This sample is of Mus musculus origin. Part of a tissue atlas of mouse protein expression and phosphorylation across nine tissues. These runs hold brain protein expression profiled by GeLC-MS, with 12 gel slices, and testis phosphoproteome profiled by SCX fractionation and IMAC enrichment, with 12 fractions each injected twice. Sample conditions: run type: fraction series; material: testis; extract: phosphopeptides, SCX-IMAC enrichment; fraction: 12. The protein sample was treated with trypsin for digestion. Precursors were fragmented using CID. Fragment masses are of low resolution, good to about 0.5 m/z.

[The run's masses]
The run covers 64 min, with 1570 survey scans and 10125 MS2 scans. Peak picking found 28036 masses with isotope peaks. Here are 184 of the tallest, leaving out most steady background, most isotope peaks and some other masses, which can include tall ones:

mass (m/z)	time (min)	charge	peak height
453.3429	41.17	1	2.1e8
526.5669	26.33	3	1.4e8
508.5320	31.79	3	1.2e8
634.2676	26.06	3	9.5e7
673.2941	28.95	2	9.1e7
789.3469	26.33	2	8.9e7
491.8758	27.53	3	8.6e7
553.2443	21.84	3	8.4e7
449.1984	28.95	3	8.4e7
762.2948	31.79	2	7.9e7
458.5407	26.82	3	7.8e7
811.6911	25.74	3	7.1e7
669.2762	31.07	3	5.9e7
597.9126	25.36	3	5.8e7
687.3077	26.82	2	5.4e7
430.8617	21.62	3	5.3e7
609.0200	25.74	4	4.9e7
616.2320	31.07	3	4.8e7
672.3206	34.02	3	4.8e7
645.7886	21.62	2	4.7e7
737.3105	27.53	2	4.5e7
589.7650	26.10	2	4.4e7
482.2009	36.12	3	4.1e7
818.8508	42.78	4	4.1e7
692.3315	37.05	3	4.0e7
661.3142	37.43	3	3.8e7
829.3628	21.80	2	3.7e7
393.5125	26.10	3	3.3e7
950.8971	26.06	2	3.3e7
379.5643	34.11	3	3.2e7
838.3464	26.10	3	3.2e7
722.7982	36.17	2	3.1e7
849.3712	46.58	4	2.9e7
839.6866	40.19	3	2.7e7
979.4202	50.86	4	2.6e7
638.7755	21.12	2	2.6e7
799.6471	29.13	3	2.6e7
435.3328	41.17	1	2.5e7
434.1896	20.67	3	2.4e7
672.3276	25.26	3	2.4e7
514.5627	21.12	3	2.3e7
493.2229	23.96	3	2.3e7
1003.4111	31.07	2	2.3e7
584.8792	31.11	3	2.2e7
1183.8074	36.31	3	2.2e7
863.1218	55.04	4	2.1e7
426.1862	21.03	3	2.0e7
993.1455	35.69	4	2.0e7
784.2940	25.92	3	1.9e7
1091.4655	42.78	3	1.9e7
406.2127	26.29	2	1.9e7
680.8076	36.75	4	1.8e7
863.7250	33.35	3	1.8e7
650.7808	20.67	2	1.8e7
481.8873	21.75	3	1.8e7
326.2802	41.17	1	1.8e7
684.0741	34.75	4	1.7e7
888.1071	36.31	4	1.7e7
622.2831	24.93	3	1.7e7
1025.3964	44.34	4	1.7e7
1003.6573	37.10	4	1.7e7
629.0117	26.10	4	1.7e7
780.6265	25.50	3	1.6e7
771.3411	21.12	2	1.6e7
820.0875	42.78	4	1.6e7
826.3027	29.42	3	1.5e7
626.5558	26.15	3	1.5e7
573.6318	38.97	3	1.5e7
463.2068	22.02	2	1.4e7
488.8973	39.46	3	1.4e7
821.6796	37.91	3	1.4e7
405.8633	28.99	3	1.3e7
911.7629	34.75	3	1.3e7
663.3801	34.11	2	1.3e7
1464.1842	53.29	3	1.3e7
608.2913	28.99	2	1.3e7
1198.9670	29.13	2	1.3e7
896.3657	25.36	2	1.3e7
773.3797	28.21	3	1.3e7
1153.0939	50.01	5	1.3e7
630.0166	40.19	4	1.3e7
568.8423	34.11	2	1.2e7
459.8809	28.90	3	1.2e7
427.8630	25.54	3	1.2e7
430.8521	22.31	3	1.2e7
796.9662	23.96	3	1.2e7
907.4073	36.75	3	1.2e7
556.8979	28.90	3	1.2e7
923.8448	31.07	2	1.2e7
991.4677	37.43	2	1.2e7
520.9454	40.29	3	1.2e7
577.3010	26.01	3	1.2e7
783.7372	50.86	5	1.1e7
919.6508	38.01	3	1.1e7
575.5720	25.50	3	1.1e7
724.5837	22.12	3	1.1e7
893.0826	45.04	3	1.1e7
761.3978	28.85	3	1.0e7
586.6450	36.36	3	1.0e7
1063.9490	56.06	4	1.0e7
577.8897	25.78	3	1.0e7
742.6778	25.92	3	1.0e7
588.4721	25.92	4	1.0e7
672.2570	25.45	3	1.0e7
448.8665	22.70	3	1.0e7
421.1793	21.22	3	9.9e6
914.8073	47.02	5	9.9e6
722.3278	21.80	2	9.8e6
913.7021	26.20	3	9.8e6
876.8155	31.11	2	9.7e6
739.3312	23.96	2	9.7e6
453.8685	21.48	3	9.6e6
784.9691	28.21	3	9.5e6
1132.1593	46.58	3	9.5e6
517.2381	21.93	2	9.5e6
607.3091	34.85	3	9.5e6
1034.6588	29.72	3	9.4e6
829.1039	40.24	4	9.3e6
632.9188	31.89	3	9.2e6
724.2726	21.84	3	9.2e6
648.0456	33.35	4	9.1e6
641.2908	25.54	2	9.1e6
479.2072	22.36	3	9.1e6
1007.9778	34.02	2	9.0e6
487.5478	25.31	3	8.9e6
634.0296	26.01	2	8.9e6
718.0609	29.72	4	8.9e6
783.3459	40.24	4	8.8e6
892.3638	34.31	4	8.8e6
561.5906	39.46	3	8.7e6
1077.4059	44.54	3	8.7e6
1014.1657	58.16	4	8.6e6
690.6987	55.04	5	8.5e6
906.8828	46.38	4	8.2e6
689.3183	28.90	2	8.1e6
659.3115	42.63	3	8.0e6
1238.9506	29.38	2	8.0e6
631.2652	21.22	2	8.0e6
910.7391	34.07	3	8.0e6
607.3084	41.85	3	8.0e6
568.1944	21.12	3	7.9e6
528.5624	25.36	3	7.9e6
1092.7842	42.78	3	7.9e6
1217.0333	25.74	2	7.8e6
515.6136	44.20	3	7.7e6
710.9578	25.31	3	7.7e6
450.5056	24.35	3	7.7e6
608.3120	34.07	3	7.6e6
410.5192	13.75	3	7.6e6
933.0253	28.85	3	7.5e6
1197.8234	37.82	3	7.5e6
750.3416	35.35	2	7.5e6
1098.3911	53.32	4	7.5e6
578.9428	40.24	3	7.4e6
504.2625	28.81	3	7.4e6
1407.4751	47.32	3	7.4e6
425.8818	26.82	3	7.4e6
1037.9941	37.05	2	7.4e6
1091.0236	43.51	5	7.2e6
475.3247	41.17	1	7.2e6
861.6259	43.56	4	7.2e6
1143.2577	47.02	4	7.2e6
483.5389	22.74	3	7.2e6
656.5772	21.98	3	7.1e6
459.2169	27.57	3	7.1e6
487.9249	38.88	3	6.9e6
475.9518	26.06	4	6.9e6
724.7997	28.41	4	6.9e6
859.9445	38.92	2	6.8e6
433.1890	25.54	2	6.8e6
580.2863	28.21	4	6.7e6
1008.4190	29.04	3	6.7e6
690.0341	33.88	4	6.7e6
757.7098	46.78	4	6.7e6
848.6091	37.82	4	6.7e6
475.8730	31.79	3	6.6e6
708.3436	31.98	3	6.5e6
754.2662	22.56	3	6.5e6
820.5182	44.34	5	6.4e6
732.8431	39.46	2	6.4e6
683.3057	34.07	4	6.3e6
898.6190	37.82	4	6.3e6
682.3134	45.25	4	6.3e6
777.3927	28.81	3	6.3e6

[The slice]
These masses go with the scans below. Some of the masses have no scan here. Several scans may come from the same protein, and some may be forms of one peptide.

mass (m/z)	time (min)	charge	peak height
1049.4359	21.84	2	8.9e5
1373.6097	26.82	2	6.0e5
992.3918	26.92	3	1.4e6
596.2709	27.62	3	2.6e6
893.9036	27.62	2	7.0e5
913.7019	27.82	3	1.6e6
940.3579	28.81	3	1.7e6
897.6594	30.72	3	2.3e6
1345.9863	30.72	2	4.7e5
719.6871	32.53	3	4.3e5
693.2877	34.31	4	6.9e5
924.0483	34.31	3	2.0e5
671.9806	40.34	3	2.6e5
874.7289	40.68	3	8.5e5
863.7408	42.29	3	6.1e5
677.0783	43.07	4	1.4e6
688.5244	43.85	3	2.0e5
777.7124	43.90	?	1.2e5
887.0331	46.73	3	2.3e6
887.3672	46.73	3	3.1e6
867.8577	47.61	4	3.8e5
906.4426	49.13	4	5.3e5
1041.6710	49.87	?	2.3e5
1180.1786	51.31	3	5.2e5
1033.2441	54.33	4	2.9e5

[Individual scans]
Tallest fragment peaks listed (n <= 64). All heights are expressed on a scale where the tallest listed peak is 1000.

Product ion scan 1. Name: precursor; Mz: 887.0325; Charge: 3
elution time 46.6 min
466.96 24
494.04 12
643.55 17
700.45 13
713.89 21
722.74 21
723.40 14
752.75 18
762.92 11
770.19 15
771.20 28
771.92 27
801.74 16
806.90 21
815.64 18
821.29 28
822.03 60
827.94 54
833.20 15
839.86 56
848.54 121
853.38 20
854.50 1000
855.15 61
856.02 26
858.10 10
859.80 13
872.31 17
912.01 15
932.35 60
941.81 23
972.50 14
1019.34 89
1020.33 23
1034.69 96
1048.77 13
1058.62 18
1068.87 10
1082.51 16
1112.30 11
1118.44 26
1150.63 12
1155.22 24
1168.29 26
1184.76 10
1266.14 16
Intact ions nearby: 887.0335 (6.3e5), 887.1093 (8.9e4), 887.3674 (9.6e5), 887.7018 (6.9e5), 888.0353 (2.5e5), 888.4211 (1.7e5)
Ions assigned:
932.35 → y7
1019.34 → y8 +S
1118.44 → y9 +V
1034.69 → y17^2
1168.29 → y19^2 +TS[+79.9663]
1155.22 → b9
771.20 → b12^2 +LC[+57.0215]L
722.74 → b12-H3PO4^2
771.92 → b13-H3PO4^2
854.50 → prec-H3PO4^3
1020.33 → y8 iso1
Putative peptide: RS[+79.9663]TS[+79.9663]PHDVDLC[+57.0215]LVSPC[+57.0215]EFSHR
Chance of being right: 0.65
Next best: RST[+79.9663]S[+79.9663]PHDVDLC[+57.0215]LVSPC[+57.0215]EFSHR, 0.20; something else, 0.15
Source protein: Microtubule-associated protein 1S (Map1s, Q8C052)

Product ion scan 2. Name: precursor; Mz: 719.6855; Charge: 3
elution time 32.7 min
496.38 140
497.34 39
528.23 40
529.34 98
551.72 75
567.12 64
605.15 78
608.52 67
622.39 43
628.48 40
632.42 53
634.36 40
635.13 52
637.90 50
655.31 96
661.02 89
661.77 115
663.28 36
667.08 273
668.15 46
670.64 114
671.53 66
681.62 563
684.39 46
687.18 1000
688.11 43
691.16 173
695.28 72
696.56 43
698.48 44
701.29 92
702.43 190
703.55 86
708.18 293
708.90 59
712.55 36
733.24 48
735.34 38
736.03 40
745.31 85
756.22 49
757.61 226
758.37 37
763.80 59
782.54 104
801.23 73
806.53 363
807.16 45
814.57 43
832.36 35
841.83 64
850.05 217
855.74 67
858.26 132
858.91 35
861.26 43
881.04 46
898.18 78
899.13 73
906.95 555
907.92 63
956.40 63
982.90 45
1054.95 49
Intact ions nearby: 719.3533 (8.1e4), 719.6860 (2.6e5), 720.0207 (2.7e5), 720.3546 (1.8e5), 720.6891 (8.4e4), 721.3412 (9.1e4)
Ions assigned:
496.38 → y4
663.28 → y5 +S[+79.9663]
701.29 → y12^2
806.53 → y14^2 +PL
850.05 → y15^2 +S
906.95 → y16^2 +N
667.08 → y18^3 +SV
691.16 → b14^2
858.26 → y16-H3PO4^2
529.34 → b6-NH3
782.54 → b16-H3PO4^2
757.61 → y14-H3PO4^2 or y13^2
687.18 → prec-H3PO4^3
497.34 → y4 iso1
Putative peptide: ASSVNSPLGNKPQTLS[+79.9663]PSHR
Chance of being right: 0.95
Next best: none in contention
Source protein: Zinc finger C2HC domain-containing protein 1A (Zc2hc1a, Q8BJH1)

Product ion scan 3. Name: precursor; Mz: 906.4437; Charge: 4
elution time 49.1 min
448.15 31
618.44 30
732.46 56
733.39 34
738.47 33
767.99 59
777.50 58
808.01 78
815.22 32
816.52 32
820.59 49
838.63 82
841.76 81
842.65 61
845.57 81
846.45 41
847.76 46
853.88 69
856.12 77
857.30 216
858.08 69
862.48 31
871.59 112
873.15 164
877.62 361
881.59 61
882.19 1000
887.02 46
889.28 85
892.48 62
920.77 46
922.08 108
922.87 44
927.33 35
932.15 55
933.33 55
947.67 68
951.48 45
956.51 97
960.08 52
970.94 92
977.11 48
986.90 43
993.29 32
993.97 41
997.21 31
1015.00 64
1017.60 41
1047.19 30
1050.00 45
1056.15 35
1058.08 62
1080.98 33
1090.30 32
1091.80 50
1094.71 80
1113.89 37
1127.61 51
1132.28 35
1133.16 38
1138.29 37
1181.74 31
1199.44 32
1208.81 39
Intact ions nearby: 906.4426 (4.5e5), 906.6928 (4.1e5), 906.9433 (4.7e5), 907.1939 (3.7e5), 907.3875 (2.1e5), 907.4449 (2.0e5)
Ions assigned:
448.15 → y3 +SWR
618.44 → y5 +AV
970.94 → y17^2
841.76 → b14^2
956.51 → b17^2 +TGA
922.08 → y17-H3PO4^2
838.63 → b23-H3PO4^3
882.19 → prec-H3PO4^4
Putative peptide: ILQEYITQEGHKLETGAPRPPAT[+79.9663]VT[+79.9663]NAVSWR
Chance of being right: 0.55
Next best: ILQEYITQEGHKLETGAPRPPATVT[+79.9663]NAVS[+79.9663]WR, 0.25; ILQEYITQEGHKLETGAPRPPAT[+79.9663]VTNAVS[+79.9663]WR, 0.05
Source protein: AP-1 complex subunit mu-1 (Ap1m1, P35585)

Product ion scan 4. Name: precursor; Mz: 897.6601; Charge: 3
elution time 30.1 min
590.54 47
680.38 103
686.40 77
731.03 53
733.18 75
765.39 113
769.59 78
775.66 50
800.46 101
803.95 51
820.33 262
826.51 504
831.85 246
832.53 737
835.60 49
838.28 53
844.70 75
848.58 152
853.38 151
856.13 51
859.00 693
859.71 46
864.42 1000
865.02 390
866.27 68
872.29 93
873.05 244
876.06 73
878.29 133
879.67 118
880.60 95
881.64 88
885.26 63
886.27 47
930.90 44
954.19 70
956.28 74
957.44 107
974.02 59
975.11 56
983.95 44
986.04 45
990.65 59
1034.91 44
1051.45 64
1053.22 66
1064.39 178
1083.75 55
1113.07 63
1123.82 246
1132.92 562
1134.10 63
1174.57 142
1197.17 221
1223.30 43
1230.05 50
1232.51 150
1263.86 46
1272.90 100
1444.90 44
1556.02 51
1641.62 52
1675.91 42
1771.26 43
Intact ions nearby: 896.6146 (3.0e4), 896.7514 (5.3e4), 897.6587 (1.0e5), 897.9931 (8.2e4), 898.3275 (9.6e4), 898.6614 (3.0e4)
Ions assigned:
820.33 → y7
1064.39 → y9 +DE
1132.92 → y19^2
1197.17 → y20^2 +K
1232.51 → y21^2 +A
680.38 → b7
1051.45 → b18^2
1272.90 → b22^2
957.44 → y16-H3PO4^2
1123.82 → y19-H2O^2
765.39 → b14-H3PO4^2
872.29 → y14^2 or b15^2
865.02 → prec-H3PO4^3
Putative peptide: NLAKPGVTS[+79.9663]TS[+79.9663]DS[+79.9663]EDEDDQEGEK
Chance of being right: 0.20
Next best: NLAKPGVT[+79.9663]STS[+79.9663]DS[+79.9663]EDEDDQEGEK, 0.15; NLAKPGVTS[+79.9663]T[+79.9663]SDS[+79.9663]EDEDDQEGEK, 0.10; NLAKPGVT[+79.9663]S[+79.9663]TSDS[+79.9663]EDEDDQEGEK, 0.10; something else, 0.45
Source protein: PC4 and SFRS1-interacting protein (Psip1, Q99JF8), if the peptide is right

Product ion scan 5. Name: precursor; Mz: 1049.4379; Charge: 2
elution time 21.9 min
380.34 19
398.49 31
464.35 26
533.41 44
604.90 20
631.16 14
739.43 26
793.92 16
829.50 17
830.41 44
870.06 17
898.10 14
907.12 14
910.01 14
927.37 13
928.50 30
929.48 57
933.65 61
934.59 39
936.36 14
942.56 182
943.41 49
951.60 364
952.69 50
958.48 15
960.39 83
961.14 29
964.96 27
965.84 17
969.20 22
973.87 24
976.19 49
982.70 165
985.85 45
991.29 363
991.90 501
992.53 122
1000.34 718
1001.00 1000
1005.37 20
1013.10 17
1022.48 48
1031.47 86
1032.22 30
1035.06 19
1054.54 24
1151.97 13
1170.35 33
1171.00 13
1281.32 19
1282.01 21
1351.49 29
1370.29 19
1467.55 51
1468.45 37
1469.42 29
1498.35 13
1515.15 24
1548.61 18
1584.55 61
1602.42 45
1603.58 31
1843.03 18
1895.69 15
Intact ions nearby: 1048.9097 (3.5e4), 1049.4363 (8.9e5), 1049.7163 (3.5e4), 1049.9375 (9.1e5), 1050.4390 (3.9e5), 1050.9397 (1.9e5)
Ions assigned:
739.43 → y7
1170.35 → y12
1467.55 → y15 +PAE
464.35 → b4
928.50 → b8
533.41 → b5-H3PO4
830.41 → b8-H3PO4
958.48 → b10-H3PO4
1602.42 → b16-H3PO4
1000.34 → prec-H3PO4^2
1468.45 → y15 iso1
1603.58 → b16-H3PO4 iso1
Putative peptide: VRAHS[+79.9663]PAEGASSESSS[+79.9663]PGPK
Chance of being right: 0.70
Next best: VRAHS[+79.9663]PAEGASSES[+79.9663]SSPGPK, 0.15; VRAHS[+79.9663]PAEGASSESS[+79.9663]SPGPK, 0.10
Source protein: Folliculin (Flcn, Q8QZS3)

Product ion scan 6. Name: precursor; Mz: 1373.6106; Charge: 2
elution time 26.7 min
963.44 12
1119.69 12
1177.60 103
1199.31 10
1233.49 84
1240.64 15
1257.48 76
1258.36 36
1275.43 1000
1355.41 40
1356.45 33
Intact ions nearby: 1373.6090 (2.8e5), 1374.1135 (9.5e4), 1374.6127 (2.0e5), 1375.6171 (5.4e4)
Ions assigned:
1275.43 → y10
1355.41 → b11
1257.48 → y10-H2O
1233.49 → y20-H2O^2 or y20-NH3^2
1356.45 → b11 iso1
Putative peptide: M[+15.9949]DDPPMKRRPDDNEDDNYRPPR at M+1
Chance of being right: 0.10
Next best: MDDPPM[+15.9949]KRRPDDNEDDNYRPPR at M+1, 0.05; MDDPPMKRRP[+15.9949]DDNEDDNYRPPR at M+1, 0.05; MDDP[+15.9949]PMKRRPDDNEDDNYRPPR at M+1, 0.05; something else, 0.75
Source protein: VCP nuclear cofactor family member 2 (Vcf2, E9PZH0), if the peptide is right

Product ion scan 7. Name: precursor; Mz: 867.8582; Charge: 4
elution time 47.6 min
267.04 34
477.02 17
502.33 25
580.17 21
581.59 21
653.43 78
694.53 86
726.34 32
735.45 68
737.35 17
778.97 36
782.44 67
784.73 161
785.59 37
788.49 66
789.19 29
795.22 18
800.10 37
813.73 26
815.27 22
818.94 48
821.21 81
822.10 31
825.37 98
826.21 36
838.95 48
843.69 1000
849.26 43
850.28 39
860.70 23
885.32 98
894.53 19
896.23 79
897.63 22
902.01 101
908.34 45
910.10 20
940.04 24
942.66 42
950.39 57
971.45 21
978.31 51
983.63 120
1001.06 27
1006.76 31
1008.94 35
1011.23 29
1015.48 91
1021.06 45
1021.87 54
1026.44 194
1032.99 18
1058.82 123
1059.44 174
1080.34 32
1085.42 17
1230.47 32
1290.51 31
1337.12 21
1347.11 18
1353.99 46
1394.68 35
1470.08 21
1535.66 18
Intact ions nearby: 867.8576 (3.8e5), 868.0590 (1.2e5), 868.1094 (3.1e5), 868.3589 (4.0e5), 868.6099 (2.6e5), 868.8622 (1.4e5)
Ions assigned:
726.34 → y6
735.45 → y12^2
784.73 → y13^2 +V
885.32 → y15^2 +AE
1006.76 → y17^2 +NE
1230.47 → y20^2 +S[+79.9663]NS[+79.9663]
1058.82 → y26^3
896.23 → b7
1290.51 → b10 +LS[+79.9663]N
694.53 → y18-H3PO4^3
1026.44 → y26-H3PO4^3
902.01 → b15-H3PO4^2
267.04 → a2
843.69 → prec-H3PO4^4
Putative peptide: MYLEDDELS[+79.9663]NS[+79.9663]NEAEVEEAEEREHLLSK
Chance of being right: 0.95
Next best: none in contention
Source protein: Synaptonemal complex protein 2 (Sycp2, Q9CUU3)

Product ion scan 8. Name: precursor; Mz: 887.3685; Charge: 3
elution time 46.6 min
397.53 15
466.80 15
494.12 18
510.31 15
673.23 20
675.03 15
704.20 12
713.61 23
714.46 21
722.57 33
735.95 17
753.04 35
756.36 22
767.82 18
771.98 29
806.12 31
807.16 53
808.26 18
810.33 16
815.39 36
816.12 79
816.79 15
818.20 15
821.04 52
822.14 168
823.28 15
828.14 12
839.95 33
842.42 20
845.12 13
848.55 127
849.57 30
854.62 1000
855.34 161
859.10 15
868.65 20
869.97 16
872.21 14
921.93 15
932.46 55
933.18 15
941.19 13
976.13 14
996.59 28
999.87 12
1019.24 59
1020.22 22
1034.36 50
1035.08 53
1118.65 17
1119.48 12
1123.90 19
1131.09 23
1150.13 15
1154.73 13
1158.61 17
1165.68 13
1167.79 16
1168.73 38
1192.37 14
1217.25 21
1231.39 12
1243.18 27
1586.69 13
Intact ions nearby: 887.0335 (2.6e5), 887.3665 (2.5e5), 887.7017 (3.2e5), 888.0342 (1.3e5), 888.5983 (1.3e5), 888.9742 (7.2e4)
Ions assigned:
932.46 → y7
1019.24 → y8 +S
753.04 → y12^2
1034.36 → y17^2
1168.73 → y19^2 +TS[+79.9663]
821.04 → b13^2
1131.09 → b18^2
722.57 → b12-H3PO4^2
771.98 → b13-H3PO4^2
815.39 → b14-H3PO4^2
855.34 → b14-H2O^2
854.62 → prec-H3PO4^3
1020.22 → y8 iso1
Putative peptide: RS[+79.9663]TS[+79.9663]PHDVDLC[+57.0215]LVSPC[+57.0215]EFSHR at M+1
Chance of being right: 0.80
Next best: RST[+79.9663]S[+79.9663]PHDVDLC[+57.0215]LVSPC[+57.0215]EFSHR at M+1, 0.10; RS[+79.9663]T[+79.9663]SPHDVDLC[+57.0215]LVSPC[+57.0215]EFSHR at M+1, 0.05
Source protein: Microtubule-associated protein 1S (Map1s, Q8C052)

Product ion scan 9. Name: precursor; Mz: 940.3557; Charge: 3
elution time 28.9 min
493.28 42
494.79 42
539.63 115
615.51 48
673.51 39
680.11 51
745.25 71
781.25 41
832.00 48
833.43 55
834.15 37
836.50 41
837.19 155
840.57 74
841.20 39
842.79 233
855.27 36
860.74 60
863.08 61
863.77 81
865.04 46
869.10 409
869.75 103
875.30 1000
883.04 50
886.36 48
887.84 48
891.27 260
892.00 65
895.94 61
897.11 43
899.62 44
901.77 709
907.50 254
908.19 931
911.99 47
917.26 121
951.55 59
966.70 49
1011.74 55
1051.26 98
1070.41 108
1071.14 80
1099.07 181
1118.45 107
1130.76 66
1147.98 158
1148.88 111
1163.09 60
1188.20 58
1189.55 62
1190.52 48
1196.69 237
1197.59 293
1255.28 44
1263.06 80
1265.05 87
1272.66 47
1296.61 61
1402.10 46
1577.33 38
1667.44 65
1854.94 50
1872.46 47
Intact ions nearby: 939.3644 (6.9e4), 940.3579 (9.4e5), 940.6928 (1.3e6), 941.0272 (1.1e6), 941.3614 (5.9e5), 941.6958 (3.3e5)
Ions assigned:
833.43 → y7
539.63 → y9^2 +ED
1070.41 → y17^2
1196.69 → y20^2 +PGV
841.20 → y21^3 +K
1296.61 → y22^2 +A
1051.26 → b18^2
837.19 → y14-H3PO4^2
1071.14 → y18-H3PO4^2
1147.98 → y20-H3PO4^2
869.75 → y23-H3PO4^3
951.55 → b10-H3PO4
1118.45 → b11-H3PO4
1130.76 → b20-H3PO4^2
908.19 → prec-H3PO4^3
Putative peptide: NLAKPGVTS[+79.9663]TS[+79.9663]DS[+79.9663]EDEDDQEGEKK
Chance of being right: 0.50
Next best: NLAKPGVT[+79.9663]STS[+79.9663]DS[+79.9663]EDEDDQEGEKK, 0.15; NLAKPGVTST[+79.9663]S[+79.9663]DS[+79.9663]EDEDDQEGEKK, 0.15; NLAKPGVTS[+79.9663]T[+79.9663]SDS[+79.9663]EDEDDQEGEKK, 0.05
Source protein: PC4 and SFRS1-interacting protein (Psip1, Q99JF8)

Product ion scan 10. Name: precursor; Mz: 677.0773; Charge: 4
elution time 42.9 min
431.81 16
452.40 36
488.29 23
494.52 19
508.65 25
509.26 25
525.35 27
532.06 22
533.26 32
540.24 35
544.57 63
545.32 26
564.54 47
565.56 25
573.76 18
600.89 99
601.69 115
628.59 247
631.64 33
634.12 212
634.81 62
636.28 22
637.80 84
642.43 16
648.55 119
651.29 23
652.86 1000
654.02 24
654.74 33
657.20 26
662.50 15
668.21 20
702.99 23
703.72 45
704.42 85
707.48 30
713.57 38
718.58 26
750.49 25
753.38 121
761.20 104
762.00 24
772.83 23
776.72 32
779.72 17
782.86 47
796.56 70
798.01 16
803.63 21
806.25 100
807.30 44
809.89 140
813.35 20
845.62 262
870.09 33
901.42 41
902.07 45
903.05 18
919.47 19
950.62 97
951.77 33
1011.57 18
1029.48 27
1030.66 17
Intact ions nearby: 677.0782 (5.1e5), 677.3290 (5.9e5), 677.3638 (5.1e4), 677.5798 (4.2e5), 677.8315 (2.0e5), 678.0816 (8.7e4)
Ions assigned:
753.38 → y12^2
809.89 → y13^2 +I
845.62 → y14^2 +A
950.62 → y16^2 +PL
634.12 → y16^3
600.89 → b12^2
761.20 → y13-H3PO4^2
796.56 → y14-H3PO4^2
601.69 → y15^3 or y16-H3PO4^3
806.25 → y6-NH3 or b8
652.86 → prec-H3PO4^4
Putative peptide: VAAGHELQPLAIVDQRPSSRAS[+79.9663]S[+79.9663]R
Chance of being right: 0.20
Next best: VAAGHELQPLAIVDQRPSS[+79.9663]RASS[+79.9663]R, 0.15; VAAGHELQPLAIVDQRPS[+79.9663]SRASS[+79.9663]R, 0.15; VAAGHELQPLAIVDQRPSS[+79.9663]RAS[+79.9663]SR, 0.15; something else, 0.35
Source protein: Gap junction alpha-1 protein (Gja1, P23242), if the peptide is right

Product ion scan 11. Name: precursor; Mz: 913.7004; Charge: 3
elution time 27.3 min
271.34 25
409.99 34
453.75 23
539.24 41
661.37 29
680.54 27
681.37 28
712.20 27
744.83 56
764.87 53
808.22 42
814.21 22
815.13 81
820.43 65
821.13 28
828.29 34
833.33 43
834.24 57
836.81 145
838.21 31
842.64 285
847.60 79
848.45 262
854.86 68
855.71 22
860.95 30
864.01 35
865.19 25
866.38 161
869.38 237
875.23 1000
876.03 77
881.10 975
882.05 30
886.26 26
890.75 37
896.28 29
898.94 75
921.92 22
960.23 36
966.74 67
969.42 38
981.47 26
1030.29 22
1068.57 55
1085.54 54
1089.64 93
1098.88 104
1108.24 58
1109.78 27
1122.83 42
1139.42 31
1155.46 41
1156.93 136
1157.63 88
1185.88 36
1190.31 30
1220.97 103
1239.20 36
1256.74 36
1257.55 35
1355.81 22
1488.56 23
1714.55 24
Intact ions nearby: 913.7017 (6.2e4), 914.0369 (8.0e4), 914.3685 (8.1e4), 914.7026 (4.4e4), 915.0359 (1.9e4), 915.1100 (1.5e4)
Ions assigned:
833.33 → y7
539.24 → y9^2 +ED
1488.56 → y12 +S[+79.9663]ED
744.83 → y12^2
1030.29 → y17^2
1156.93 → y20^2 +PGV
1220.97 → y21^2 +K
1256.74 → y22^2 +A
680.54 → b7
969.42 → b10 +TST
896.28 → b16^2
836.81 → y14-H3PO4^2
981.47 → y17-H3PO4^2
847.60 → b16-H3PO4^2
881.10 → prec-H3PO4^3
Putative peptide: NLAKPGVTSTS[+79.9663]DS[+79.9663]EDEDDQEGEKK
Chance of being right: 0.55
Next best: NLAKPGVT[+79.9663]STSDS[+79.9663]EDEDDQEGEKK, 0.20; NLAKPGVTS[+79.9663]TSDS[+79.9663]EDEDDQEGEKK, 0.10
Source protein: PC4 and SFRS1-interacting protein (Psip1, Q99JF8)

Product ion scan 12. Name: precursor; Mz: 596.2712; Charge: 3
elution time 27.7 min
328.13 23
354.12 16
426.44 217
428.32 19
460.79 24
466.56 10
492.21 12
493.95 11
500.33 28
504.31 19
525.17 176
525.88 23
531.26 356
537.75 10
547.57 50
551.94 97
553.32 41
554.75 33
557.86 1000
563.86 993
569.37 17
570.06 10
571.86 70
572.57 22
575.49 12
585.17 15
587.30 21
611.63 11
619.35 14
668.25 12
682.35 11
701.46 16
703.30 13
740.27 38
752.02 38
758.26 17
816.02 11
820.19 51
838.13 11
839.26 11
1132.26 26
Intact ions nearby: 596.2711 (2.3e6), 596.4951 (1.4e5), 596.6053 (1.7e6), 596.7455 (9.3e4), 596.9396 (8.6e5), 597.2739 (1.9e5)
Ions assigned:
328.13 → y5^2
426.44 → y7^2 +PV
1132.26 → b9
460.79 → y8-H3PO4^2
838.13 → b7-H3PO4
525.17 → a4
557.86 → b9-H2O^2 or y4
563.86 → prec-H3PO4^3
Putative peptide: RQS[+79.9663]TESS[+79.9663]PVPLNRR
Chance of being right: 0.95
Next best: none in contention
Source protein: Bromodomain adjacent to zinc finger domain protein 1A (Baz1a, O88379)

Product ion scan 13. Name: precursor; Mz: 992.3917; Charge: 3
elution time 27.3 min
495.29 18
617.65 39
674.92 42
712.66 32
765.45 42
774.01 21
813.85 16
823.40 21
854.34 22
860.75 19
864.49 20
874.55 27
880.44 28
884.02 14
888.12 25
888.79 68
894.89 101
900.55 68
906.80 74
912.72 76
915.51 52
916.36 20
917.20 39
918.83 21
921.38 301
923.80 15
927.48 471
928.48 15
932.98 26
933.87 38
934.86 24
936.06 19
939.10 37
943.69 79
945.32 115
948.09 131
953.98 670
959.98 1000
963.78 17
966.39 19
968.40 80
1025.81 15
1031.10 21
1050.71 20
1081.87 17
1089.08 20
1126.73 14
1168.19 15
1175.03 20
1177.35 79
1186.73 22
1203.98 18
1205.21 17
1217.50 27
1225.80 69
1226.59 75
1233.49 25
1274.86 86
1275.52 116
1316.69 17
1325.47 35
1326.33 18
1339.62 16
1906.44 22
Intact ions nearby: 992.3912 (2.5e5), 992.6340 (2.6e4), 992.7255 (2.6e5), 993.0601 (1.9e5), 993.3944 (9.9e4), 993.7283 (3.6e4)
Ions assigned:
874.55 → y7
674.92 → y11^2
880.44 → y14^2 +DS[+79.9663]E
1274.86 → y21^2
774.01 → y13-H3PO4^2
1089.08 → y17-H2O^2
1177.35 → y20-H3PO4^2
1217.50 → y20-H2O^2
1325.47 → y23-H3PO4^2
765.45 → b14-H3PO4^2
927.48 → b16-H2O^2
945.32 → b17-H3PO4^2
959.98 → prec-H3PO4^3
Putative peptide: NLAKPGVTS[+79.9663]TS[+79.9663]DS[+79.9663]EDEDDQEGEKKR
Chance of being right: 0.35
Next best: NLAKPGVT[+79.9663]STS[+79.9663]DS[+79.9663]EDEDDQEGEKKR, 0.20; NLAKPGVT[+79.9663]S[+79.9663]TSDS[+79.9663]EDEDDQEGEKKR, 0.15; NLAKPGVTST[+79.9663]S[+79.9663]DS[+79.9663]EDEDDQEGEKKR, 0.10; something else, 0.20
Source protein: PC4 and SFRS1-interacting protein (Psip1, Q99JF8), if the peptide is right

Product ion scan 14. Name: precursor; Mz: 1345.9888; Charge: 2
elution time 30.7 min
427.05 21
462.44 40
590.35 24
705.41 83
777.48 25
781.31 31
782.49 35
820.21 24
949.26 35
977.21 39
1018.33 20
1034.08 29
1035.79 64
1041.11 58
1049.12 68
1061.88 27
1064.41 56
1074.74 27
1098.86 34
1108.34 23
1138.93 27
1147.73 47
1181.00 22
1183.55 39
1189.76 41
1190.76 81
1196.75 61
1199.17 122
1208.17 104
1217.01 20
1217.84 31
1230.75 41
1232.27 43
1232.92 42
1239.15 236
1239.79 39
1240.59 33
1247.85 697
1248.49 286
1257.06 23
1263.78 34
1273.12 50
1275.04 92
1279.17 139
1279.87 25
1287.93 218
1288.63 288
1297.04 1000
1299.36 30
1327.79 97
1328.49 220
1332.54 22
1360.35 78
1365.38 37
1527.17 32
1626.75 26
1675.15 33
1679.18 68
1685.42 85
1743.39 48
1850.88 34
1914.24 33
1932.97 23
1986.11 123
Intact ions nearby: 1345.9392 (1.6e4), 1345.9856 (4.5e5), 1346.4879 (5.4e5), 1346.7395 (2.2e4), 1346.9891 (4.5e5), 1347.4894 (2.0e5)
Ions assigned:
590.35 → y5
705.41 → y6 +D
820.21 → y7 +D
949.26 → y8 +E
1064.41 → y9 +D
1360.35 → y11 +S[+79.9663]E
1743.39 → y14 +TS[+79.9663]D
1196.75 → y20^2
1232.27 → y21^2 +A
427.05 → b4
781.31 → b8
1208.17 → b21^2
1183.55 → y21-H3PO4^2
1297.04 → prec-H3PO4^2
Putative peptide: NLAKPGVTS[+79.9663]TS[+79.9663]DS[+79.9663]EDEDDQEGEK
Chance of being right: 0.55
Next best: NLAKPGVTS[+79.9663]T[+79.9663]SDS[+79.9663]EDEDDQEGEK, 0.15; NLAKPGVTST[+79.9663]S[+79.9663]DS[+79.9663]EDEDDQEGEK, 0.10; NLAKPGVT[+79.9663]STS[+79.9663]DS[+79.9663]EDEDDQEGEK, 0.05
Source protein: PC4 and SFRS1-interacting protein (Psip1, Q99JF8)

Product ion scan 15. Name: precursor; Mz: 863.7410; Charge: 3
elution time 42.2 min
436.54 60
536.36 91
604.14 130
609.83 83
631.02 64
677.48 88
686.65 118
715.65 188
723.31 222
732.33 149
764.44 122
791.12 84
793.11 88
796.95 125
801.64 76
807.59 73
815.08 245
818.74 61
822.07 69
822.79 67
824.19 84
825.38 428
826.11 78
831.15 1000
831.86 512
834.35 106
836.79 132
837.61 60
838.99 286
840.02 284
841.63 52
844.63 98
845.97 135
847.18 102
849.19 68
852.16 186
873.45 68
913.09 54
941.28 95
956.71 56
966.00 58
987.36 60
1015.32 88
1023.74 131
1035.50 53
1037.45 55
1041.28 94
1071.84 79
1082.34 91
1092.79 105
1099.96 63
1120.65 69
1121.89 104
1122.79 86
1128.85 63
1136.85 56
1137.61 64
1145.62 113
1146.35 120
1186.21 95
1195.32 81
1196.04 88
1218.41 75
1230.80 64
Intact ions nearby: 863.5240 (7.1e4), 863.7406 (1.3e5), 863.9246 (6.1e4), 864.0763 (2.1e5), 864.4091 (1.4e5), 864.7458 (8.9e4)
Ions assigned:
604.14 → y5
732.33 → y6 +Q
536.36 → y9^2 +TGT[+79.9663]
1218.41 → y10 +F
609.83 → y10^2
723.31 → y12^2 +NL
1023.74 → y17^2
1195.32 → y20^2 +EDV
686.65 → b12^2
838.99 → b15^2 +FTG
1120.65 → y10-H3PO4
845.97 → y15-H3PO4^2
1146.35 → y20-H3PO4^2
1186.21 → y20-H2O^2
677.48 → b12-H2O^2
831.15 → prec-H3PO4^3
Putative peptide: SLEDVEKNNDNLFTGT[+79.9663]QSELKK
Chance of being right: 0.50
Next best: SLEDVEKNNDNLFT[+79.9663]GTQSELKK, 0.30; SLEDVEKNNDNLFTGTQS[+79.9663]ELKK, 0.20
Source protein: Synaptonemal complex protein 3 (Sycp3, P70281)

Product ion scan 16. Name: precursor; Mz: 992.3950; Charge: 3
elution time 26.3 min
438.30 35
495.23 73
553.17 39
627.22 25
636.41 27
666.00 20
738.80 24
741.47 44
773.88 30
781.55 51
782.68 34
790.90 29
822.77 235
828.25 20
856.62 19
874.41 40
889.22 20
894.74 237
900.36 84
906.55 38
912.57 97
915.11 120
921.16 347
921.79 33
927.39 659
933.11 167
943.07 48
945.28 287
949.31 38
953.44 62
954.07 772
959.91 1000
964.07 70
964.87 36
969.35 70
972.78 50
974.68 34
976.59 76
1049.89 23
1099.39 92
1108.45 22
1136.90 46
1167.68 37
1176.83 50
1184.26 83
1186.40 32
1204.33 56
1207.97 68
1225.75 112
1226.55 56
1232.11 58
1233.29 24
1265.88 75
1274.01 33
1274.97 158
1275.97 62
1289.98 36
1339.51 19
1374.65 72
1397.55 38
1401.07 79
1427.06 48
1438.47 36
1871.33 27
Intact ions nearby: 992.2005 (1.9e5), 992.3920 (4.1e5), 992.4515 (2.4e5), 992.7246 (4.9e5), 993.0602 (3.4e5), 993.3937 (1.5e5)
Ions assigned:
874.41 → y7
495.23 → y8^2 +D
964.07 → y15^2
1274.97 → y21^2
1374.65 → y23^2 +AK
781.55 → b8
1401.07 → b24^2
773.88 → y13-H3PO4^2
915.11 → y15-H3PO4^2
1099.39 → y18-H3PO4^2
1289.98 → y22-H3PO4^2
927.39 → b16-H2O^2
945.28 → b17-H3PO4^2
822.77 → y13^2 or b15-H3PO4^2
959.91 → prec-H3PO4^3
Putative peptide: NLAKPGVTS[+79.9663]TS[+79.9663]DS[+79.9663]EDEDDQEGEKKR
Chance of being right: 0.50
Next best: NLAKPGVTST[+79.9663]S[+79.9663]DS[+79.9663]EDEDDQEGEKKR, 0.20; NLAKPGVTS[+79.9663]T[+79.9663]SDS[+79.9663]EDEDDQEGEKKR, 0.10; NLAKPGVT[+79.9663]STS[+79.9663]DS[+79.9663]EDEDDQEGEKKR, 0.10
Source protein: PC4 and SFRS1-interacting protein (Psip1, Q99JF8)

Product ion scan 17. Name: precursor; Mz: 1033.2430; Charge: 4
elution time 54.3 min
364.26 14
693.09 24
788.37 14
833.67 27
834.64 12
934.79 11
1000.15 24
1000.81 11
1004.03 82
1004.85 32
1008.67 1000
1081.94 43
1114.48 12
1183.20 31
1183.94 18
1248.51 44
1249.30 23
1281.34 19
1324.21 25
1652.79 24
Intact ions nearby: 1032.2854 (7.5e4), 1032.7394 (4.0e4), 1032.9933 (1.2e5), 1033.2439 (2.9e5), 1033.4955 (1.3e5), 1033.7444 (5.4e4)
Ions assigned:
693.09 → y13^2
788.37 → b8
1183.20 → b21^2
833.67 → y16-H3PO4^2
1081.94 → y29-H3PO4^3
1248.51 → b35-H3PO4^3
1008.67 → prec-H3PO4^4
Putative peptide: SGFARPGDLEFEDFSQVINRVPS[+79.9663]DSSLGTPDGRPELR at M+2
Chance of being right: 0.20
Next best: SGFARPGDLEFEDFSQVINRVPSDSSLGT[+79.9663]PDGRPELR at M+2, 0.10; SGFARPGDLEFEDFSQVIN[+0.9840]RVPS[+79.9663]DSSLGTPDGRPELR at M+1, 0.05; SGFARPGDLEFEDFSQVINRVPSDS[+79.9663]SLGTPDGRPELR at M+2, 0.05; something else, 0.60
Source protein: Cdc42-interacting protein 4 (Trip10, Q8CJ53), if the peptide is right

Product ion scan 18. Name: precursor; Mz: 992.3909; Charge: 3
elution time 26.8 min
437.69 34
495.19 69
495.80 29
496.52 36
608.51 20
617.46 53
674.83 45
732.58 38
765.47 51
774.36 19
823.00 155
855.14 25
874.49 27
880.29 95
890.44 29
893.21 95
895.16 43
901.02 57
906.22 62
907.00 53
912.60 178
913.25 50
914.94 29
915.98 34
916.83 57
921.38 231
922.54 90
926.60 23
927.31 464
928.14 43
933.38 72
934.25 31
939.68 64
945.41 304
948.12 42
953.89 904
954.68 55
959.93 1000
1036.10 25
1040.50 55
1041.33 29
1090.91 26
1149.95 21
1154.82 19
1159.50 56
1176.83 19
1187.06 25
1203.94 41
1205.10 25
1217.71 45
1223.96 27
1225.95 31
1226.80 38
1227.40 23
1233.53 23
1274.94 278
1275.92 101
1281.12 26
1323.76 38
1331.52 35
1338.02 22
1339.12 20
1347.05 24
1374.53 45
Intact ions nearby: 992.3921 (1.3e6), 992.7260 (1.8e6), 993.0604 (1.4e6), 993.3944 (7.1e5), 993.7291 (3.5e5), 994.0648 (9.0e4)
Ions assigned:
874.49 → y7
880.29 → y14^2
1274.94 → y21^2
893.21 → y22^3 +K
1374.53 → y23^2 +A
1331.52 → b12
914.94 → y15-H3PO4^2
1225.95 → y21-H3PO4^2
765.47 → b14-H3PO4^2
927.31 → b16-H2O^2
1159.50 → b21-H3PO4^2
1223.96 → b22-H3PO4^2
823.00 → y13^2 or b15-H3PO4^2
959.93 → prec-H3PO4^3
Putative peptide: NLAKPGVTS[+79.9663]TS[+79.9663]DS[+79.9663]EDEDDQEGEKKR
Chance of being right: 0.35
Next best: NLAKPGVT[+79.9663]STS[+79.9663]DS[+79.9663]EDEDDQEGEKKR, 0.20; NLAKPGVTST[+79.9663]S[+79.9663]DS[+79.9663]EDEDDQEGEKKR, 0.10; NLAKPGVT[+79.9663]S[+79.9663]TSDS[+79.9663]EDEDDQEGEKKR, 0.10; something else, 0.25
Source protein: PC4 and SFRS1-interacting protein (Psip1, Q99JF8), if the peptide is right

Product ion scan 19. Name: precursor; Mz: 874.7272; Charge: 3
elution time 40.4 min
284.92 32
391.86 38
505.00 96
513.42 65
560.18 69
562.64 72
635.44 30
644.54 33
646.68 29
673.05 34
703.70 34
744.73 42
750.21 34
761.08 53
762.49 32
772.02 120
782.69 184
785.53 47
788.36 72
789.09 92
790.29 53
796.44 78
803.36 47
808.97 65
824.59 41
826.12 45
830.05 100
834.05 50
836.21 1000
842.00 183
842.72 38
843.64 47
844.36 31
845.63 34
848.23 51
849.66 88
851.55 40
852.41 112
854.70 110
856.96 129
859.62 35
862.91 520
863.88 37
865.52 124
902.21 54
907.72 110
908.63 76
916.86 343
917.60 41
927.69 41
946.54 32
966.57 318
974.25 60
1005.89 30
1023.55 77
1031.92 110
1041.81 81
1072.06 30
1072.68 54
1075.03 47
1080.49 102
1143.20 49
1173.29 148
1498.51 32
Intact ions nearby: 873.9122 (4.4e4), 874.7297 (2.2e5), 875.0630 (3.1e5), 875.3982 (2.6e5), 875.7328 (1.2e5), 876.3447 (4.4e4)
Ions assigned:
391.86 → y6^2
513.42 → y8^2 +QD
788.36 → y13^2
852.41 → y14^2 +Q
916.86 → y15^2 +E
966.57 → y16^2 +V
1080.49 → y18^2 +DL
1173.29 → y20^2 +GE
1498.51 → b13
862.91 → b15^2 +VQ
927.69 → y8-H3PO4
803.36 → y14-H3PO4^2
974.25 → y17-H3PO4^2
1031.92 → y18-H3PO4^2
560.18 → b5-H2O
854.70 → b15-H2O^2
782.69 → y20^3 or y6
842.00 → prec-H3PO4^3
Putative peptide: EFGEDLVEQNSSYVQDS[+79.9663]PSKKR
Chance of being right: 0.80
Next best: EFGEDLVEQNSSYVQDSPS[+79.9663]KKR, 0.20
Source protein: mRNA cap guanine-N(7) methyltransferase (Rnmt, Q9D0L8)

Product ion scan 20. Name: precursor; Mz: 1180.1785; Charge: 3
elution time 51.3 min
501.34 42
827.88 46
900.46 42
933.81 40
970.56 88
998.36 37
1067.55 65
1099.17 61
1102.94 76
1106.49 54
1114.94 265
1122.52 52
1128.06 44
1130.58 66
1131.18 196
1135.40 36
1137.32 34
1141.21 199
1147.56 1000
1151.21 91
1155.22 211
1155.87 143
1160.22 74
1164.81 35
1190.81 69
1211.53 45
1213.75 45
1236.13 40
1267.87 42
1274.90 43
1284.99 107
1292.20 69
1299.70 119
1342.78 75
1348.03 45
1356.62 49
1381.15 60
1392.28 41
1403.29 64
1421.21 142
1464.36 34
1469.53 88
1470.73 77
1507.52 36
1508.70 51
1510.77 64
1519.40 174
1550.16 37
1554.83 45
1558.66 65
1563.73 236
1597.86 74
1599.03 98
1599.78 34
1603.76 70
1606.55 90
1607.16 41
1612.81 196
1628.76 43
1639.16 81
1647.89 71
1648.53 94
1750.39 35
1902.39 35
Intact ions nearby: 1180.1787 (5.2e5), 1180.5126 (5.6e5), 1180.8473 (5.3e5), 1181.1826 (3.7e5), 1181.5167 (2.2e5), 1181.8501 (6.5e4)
Ions assigned:
501.34 → y4
970.56 → y8
1299.70 → y11 +SLE
1507.52 → y25^2
1606.55 → y27^2 +PT
1469.53 → b13
933.81 → b16^2 +S[+79.9663]DD
998.36 → b17^2 +E
1284.99 → b22^2
1519.40 → b26^2
1612.81 → b27^2 +W
1648.53 → b28^2 +A
1141.21 → y29-H2O^3
1114.94 → b20-H3PO4^2
1155.22 → b20-H2O^2
1211.53 → b21-H2O^2
1236.13 → b22-H3PO4^2
1356.62 → b24-H3PO4^2
1421.21 → b25-H3PO4^2
1510.77 → b26-H2O^2
1563.73 → b27-H3PO4^2
1603.76 → b27-H2O^2
1599.03 → b28-H3PO4^2
1639.16 → b28-H2O^2
1647.89 → b29-H3PO4^2
1147.56 → prec-H3PO4^3
Putative peptide: VVKPTPIADHDS[+79.9663]ES[+79.9663]DDEEDSLELQEVWAPK
Chance of being right: 0.35
Next best: VVKPT[+79.9663]PIADHDSES[+79.9663]DDEEDSLELQEVWAPK, 0.30; VVKPT[+79.9663]PIADHDS[+79.9663]ESDDEEDSLELQEVWAPK, 0.25
Source protein: F-box only protein 38 (Fbxo38, Q8BMI0)

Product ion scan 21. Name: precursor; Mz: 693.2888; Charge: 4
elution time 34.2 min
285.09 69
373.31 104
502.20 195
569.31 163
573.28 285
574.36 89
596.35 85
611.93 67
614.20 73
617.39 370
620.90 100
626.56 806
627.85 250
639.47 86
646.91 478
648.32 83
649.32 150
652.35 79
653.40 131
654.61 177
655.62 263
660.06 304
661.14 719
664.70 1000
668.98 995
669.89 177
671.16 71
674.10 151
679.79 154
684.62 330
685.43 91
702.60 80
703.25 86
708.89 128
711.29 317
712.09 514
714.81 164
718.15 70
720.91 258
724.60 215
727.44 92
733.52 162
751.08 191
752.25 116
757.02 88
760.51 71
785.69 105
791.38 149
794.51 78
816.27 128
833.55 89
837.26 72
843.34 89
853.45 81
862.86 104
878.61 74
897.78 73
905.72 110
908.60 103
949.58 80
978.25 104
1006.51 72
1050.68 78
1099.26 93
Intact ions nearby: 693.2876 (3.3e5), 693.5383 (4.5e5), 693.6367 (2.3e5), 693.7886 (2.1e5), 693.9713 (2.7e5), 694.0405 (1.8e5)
Ions assigned:
373.31 → y3 +TPR
502.20 → y4 +E
573.28 → y5 +A
816.27 → y7 +GW
626.56 → y12^2
905.72 → b14^2
978.25 → b16^2 +GS
652.35 → b16^3
1006.51 → b17^2 +G
733.52 → b18^3 +W
620.90 → b10-H3PO4^2
711.29 → b11-H3PO4^2
1050.68 → b18-H3PO4^2
617.39 → y12-H2O^2 or b15-H2O^3
668.98 → prec-H3PO4^4
574.36 → y5 iso1
Putative peptide: WDET[+79.9663]PKTERDT[+79.9663]PGHGSGWAETPR
Chance of being right: 0.75
Next best: WDET[+79.9663]PKT[+79.9663]ERDTPGHGSGWAETPR, 0.15; WDETPKT[+79.9663]ERDT[+79.9663]PGHGSGWAETPR, 0.10
Source protein: Splicing factor 3B subunit 1 (Sf3b1, Q99NB9)

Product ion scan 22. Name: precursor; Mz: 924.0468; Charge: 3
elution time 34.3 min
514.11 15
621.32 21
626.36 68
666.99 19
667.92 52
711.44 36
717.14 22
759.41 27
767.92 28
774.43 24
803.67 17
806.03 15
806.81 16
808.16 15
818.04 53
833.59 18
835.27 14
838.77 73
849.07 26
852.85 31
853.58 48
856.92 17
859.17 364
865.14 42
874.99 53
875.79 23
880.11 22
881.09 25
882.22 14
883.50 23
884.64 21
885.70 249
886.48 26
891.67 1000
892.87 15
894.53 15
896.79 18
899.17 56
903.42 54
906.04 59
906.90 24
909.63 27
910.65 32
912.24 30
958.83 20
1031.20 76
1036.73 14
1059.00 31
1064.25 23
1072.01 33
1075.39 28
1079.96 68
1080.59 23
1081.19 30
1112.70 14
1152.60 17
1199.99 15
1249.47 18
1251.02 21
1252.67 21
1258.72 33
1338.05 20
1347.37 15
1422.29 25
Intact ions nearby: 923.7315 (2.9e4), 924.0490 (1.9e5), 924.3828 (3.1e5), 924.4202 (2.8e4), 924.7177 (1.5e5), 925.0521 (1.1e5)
Ions assigned:
759.41 → y6
903.42 → y8 +SG
626.36 → y12^2
774.43 → y14^2 +DT[+79.9663]
1079.96 → y19^2
906.04 → b14^2
667.92 → y13-H3PO4^2
711.44 → b11-H3PO4^2
885.70 → b15-H3PO4^2
891.67 → prec-H3PO4^3
Putative peptide: WDET[+79.9663]PKTERDT[+79.9663]PGHGSGWAETPR
Chance of being right: 0.85
Next best: something else, 0.15
Source protein: Splicing factor 3B subunit 1 (Sf3b1, Q99NB9)

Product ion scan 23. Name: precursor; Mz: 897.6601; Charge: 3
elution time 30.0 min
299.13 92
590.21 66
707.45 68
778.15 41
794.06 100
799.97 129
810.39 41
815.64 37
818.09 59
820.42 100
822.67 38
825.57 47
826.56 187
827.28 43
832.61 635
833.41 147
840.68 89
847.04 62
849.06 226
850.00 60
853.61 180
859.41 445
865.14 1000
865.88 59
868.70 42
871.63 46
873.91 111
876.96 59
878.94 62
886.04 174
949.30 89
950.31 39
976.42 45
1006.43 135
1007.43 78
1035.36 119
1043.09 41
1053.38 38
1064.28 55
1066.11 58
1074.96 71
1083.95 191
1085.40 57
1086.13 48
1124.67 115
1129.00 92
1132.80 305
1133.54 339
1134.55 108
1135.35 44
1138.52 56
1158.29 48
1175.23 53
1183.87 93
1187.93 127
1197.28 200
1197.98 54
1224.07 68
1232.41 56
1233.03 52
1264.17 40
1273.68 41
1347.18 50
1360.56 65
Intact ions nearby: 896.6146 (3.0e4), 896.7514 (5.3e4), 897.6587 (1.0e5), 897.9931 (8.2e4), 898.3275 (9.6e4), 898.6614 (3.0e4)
Ions assigned:
590.21 → y5
820.42 → y7 +DD
949.30 → y8 +E
1064.28 → y9 +D
1360.56 → y11 +S[+79.9663]E
1006.43 → y16^2
1132.80 → y19^2 +PGV
1197.28 → y20^2 +K
1232.41 → y21^2 +A
299.13 → b3 +NLA
1035.36 → y18-H3PO4^2
1083.95 → y19-H3PO4^2
1187.93 → y20-H2O^2
1183.87 → y21-H3PO4^2
865.14 → prec-H3PO4^3
950.31 → y8 iso1
Putative peptide: NLAKPGVTS[+79.9663]TS[+79.9663]DS[+79.9663]EDEDDQEGEK
Chance of being right: 0.20
Next best: NLAKPGVTST[+79.9663]S[+79.9663]DS[+79.9663]EDEDDQEGEK, 0.20; NLAKPGVT[+79.9663]STS[+79.9663]DS[+79.9663]EDEDDQEGEK, 0.10; NLAKPGVT[+79.9663]S[+79.9663]TSDS[+79.9663]EDEDDQEGEK, 0.10; something else, 0.40
Source protein: PC4 and SFRS1-interacting protein (Psip1, Q99JF8), if the peptide is right

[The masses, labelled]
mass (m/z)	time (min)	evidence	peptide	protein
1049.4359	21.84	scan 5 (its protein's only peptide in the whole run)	VRAHS[+79.9663]PAEGASSESSS[+79.9663]PGPK (site uncertain)	Flcn (rests on one peptide)
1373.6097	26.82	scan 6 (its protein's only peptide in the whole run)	M[+15.9949]DDPPMKRRPDDNEDDNYRPPR at M+1 (only a guess)	Vcf2, if the peptide is right (rests on one peptide)
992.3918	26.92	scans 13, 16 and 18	NLAKPGVTS[+79.9663]TS[+79.9663]DS[+79.9663]EDEDDQEGEKKR (site uncertain)	Psip1
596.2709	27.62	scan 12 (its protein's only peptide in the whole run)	RQS[+79.9663]TESS[+79.9663]PVPLNRR	Baz1a (rests on one peptide)
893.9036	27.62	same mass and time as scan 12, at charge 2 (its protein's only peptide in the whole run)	RQS[+79.9663]TESS[+79.9663]PVPLNRR	Baz1a (rests on one peptide)
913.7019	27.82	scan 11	NLAKPGVTSTS[+79.9663]DS[+79.9663]EDEDDQEGEKK (site uncertain)	Psip1
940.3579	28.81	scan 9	NLAKPGVTS[+79.9663]TS[+79.9663]DS[+79.9663]EDEDDQEGEKK (site uncertain)	Psip1
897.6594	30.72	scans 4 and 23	NLAKPGVTS[+79.9663]TS[+79.9663]DS[+79.9663]EDEDDQEGEK (only a guess)	Psip1, if the peptide is right
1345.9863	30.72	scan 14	NLAKPGVTS[+79.9663]TS[+79.9663]DS[+79.9663]EDEDDQEGEK (site uncertain)	Psip1
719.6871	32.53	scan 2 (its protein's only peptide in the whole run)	ASSVNSPLGNKPQTLS[+79.9663]PSHR	Zc2hc1a (rests on one peptide)
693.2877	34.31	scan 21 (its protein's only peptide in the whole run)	WDET[+79.9663]PKTERDT[+79.9663]PGHGSGWAETPR (site uncertain)	Sf3b1 (rests on one peptide)
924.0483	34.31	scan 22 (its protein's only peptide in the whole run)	WDET[+79.9663]PKTERDT[+79.9663]PGHGSGWAETPR	Sf3b1 (rests on one peptide)
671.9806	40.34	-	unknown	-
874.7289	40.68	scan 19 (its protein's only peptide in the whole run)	EFGEDLVEQNSSYVQDS[+79.9663]PSKKR (site uncertain)	Rnmt (rests on one peptide)
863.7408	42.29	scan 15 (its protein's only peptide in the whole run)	SLEDVEKNNDNLFTGT[+79.9663]QSELKK (site uncertain)	Sycp3 (rests on one peptide)
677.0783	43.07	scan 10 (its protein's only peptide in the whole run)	VAAGHELQPLAIVDQRPSSRAS[+79.9663]S[+79.9663]R (only a guess)	Gja1, if the peptide is right (rests on one peptide)
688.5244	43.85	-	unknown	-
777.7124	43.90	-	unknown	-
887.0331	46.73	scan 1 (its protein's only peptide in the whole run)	RS[+79.9663]TS[+79.9663]PHDVDLC[+57.0215]LVSPC[+57.0215]EFSHR (site uncertain)	Map1s (rests on one peptide)
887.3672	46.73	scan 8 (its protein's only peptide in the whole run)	RS[+79.9663]TS[+79.9663]PHDVDLC[+57.0215]LVSPC[+57.0215]EFSHR at M+1 (site uncertain)	Map1s (rests on one peptide)
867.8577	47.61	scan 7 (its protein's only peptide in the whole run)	MYLEDDELS[+79.9663]NS[+79.9663]NEAEVEEAEEREHLLSK	Sycp2 (rests on one peptide)
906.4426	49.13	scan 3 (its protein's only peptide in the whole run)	ILQEYITQEGHKLETGAPRPPAT[+79.9663]VT[+79.9663]NAVSWR (site uncertain)	Ap1m1 (rests on one peptide)
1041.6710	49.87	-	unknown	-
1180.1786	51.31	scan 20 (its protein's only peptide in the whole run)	VVKPTPIADHDS[+79.9663]ES[+79.9663]DDEEDSLELQEVWAPK (site uncertain)	Fbxo38 (rests on one peptide)
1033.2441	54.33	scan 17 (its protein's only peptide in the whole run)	SGFARPGDLEFEDFSQVINRVPS[+79.9663]DSSLGTPDGRPELR at M+2 (only a guess)	Trip10, if the peptide is right (rests on one peptide)

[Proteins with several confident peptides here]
- Scans 9, 11, 14 and 16: 3 peptides of PC4 and SFRS1-interacting protein (Psip1, Q99JF8). These scans cover residues 262-286 of its 528 residues. Scans 4, 13, 18 and 23 may belong here too.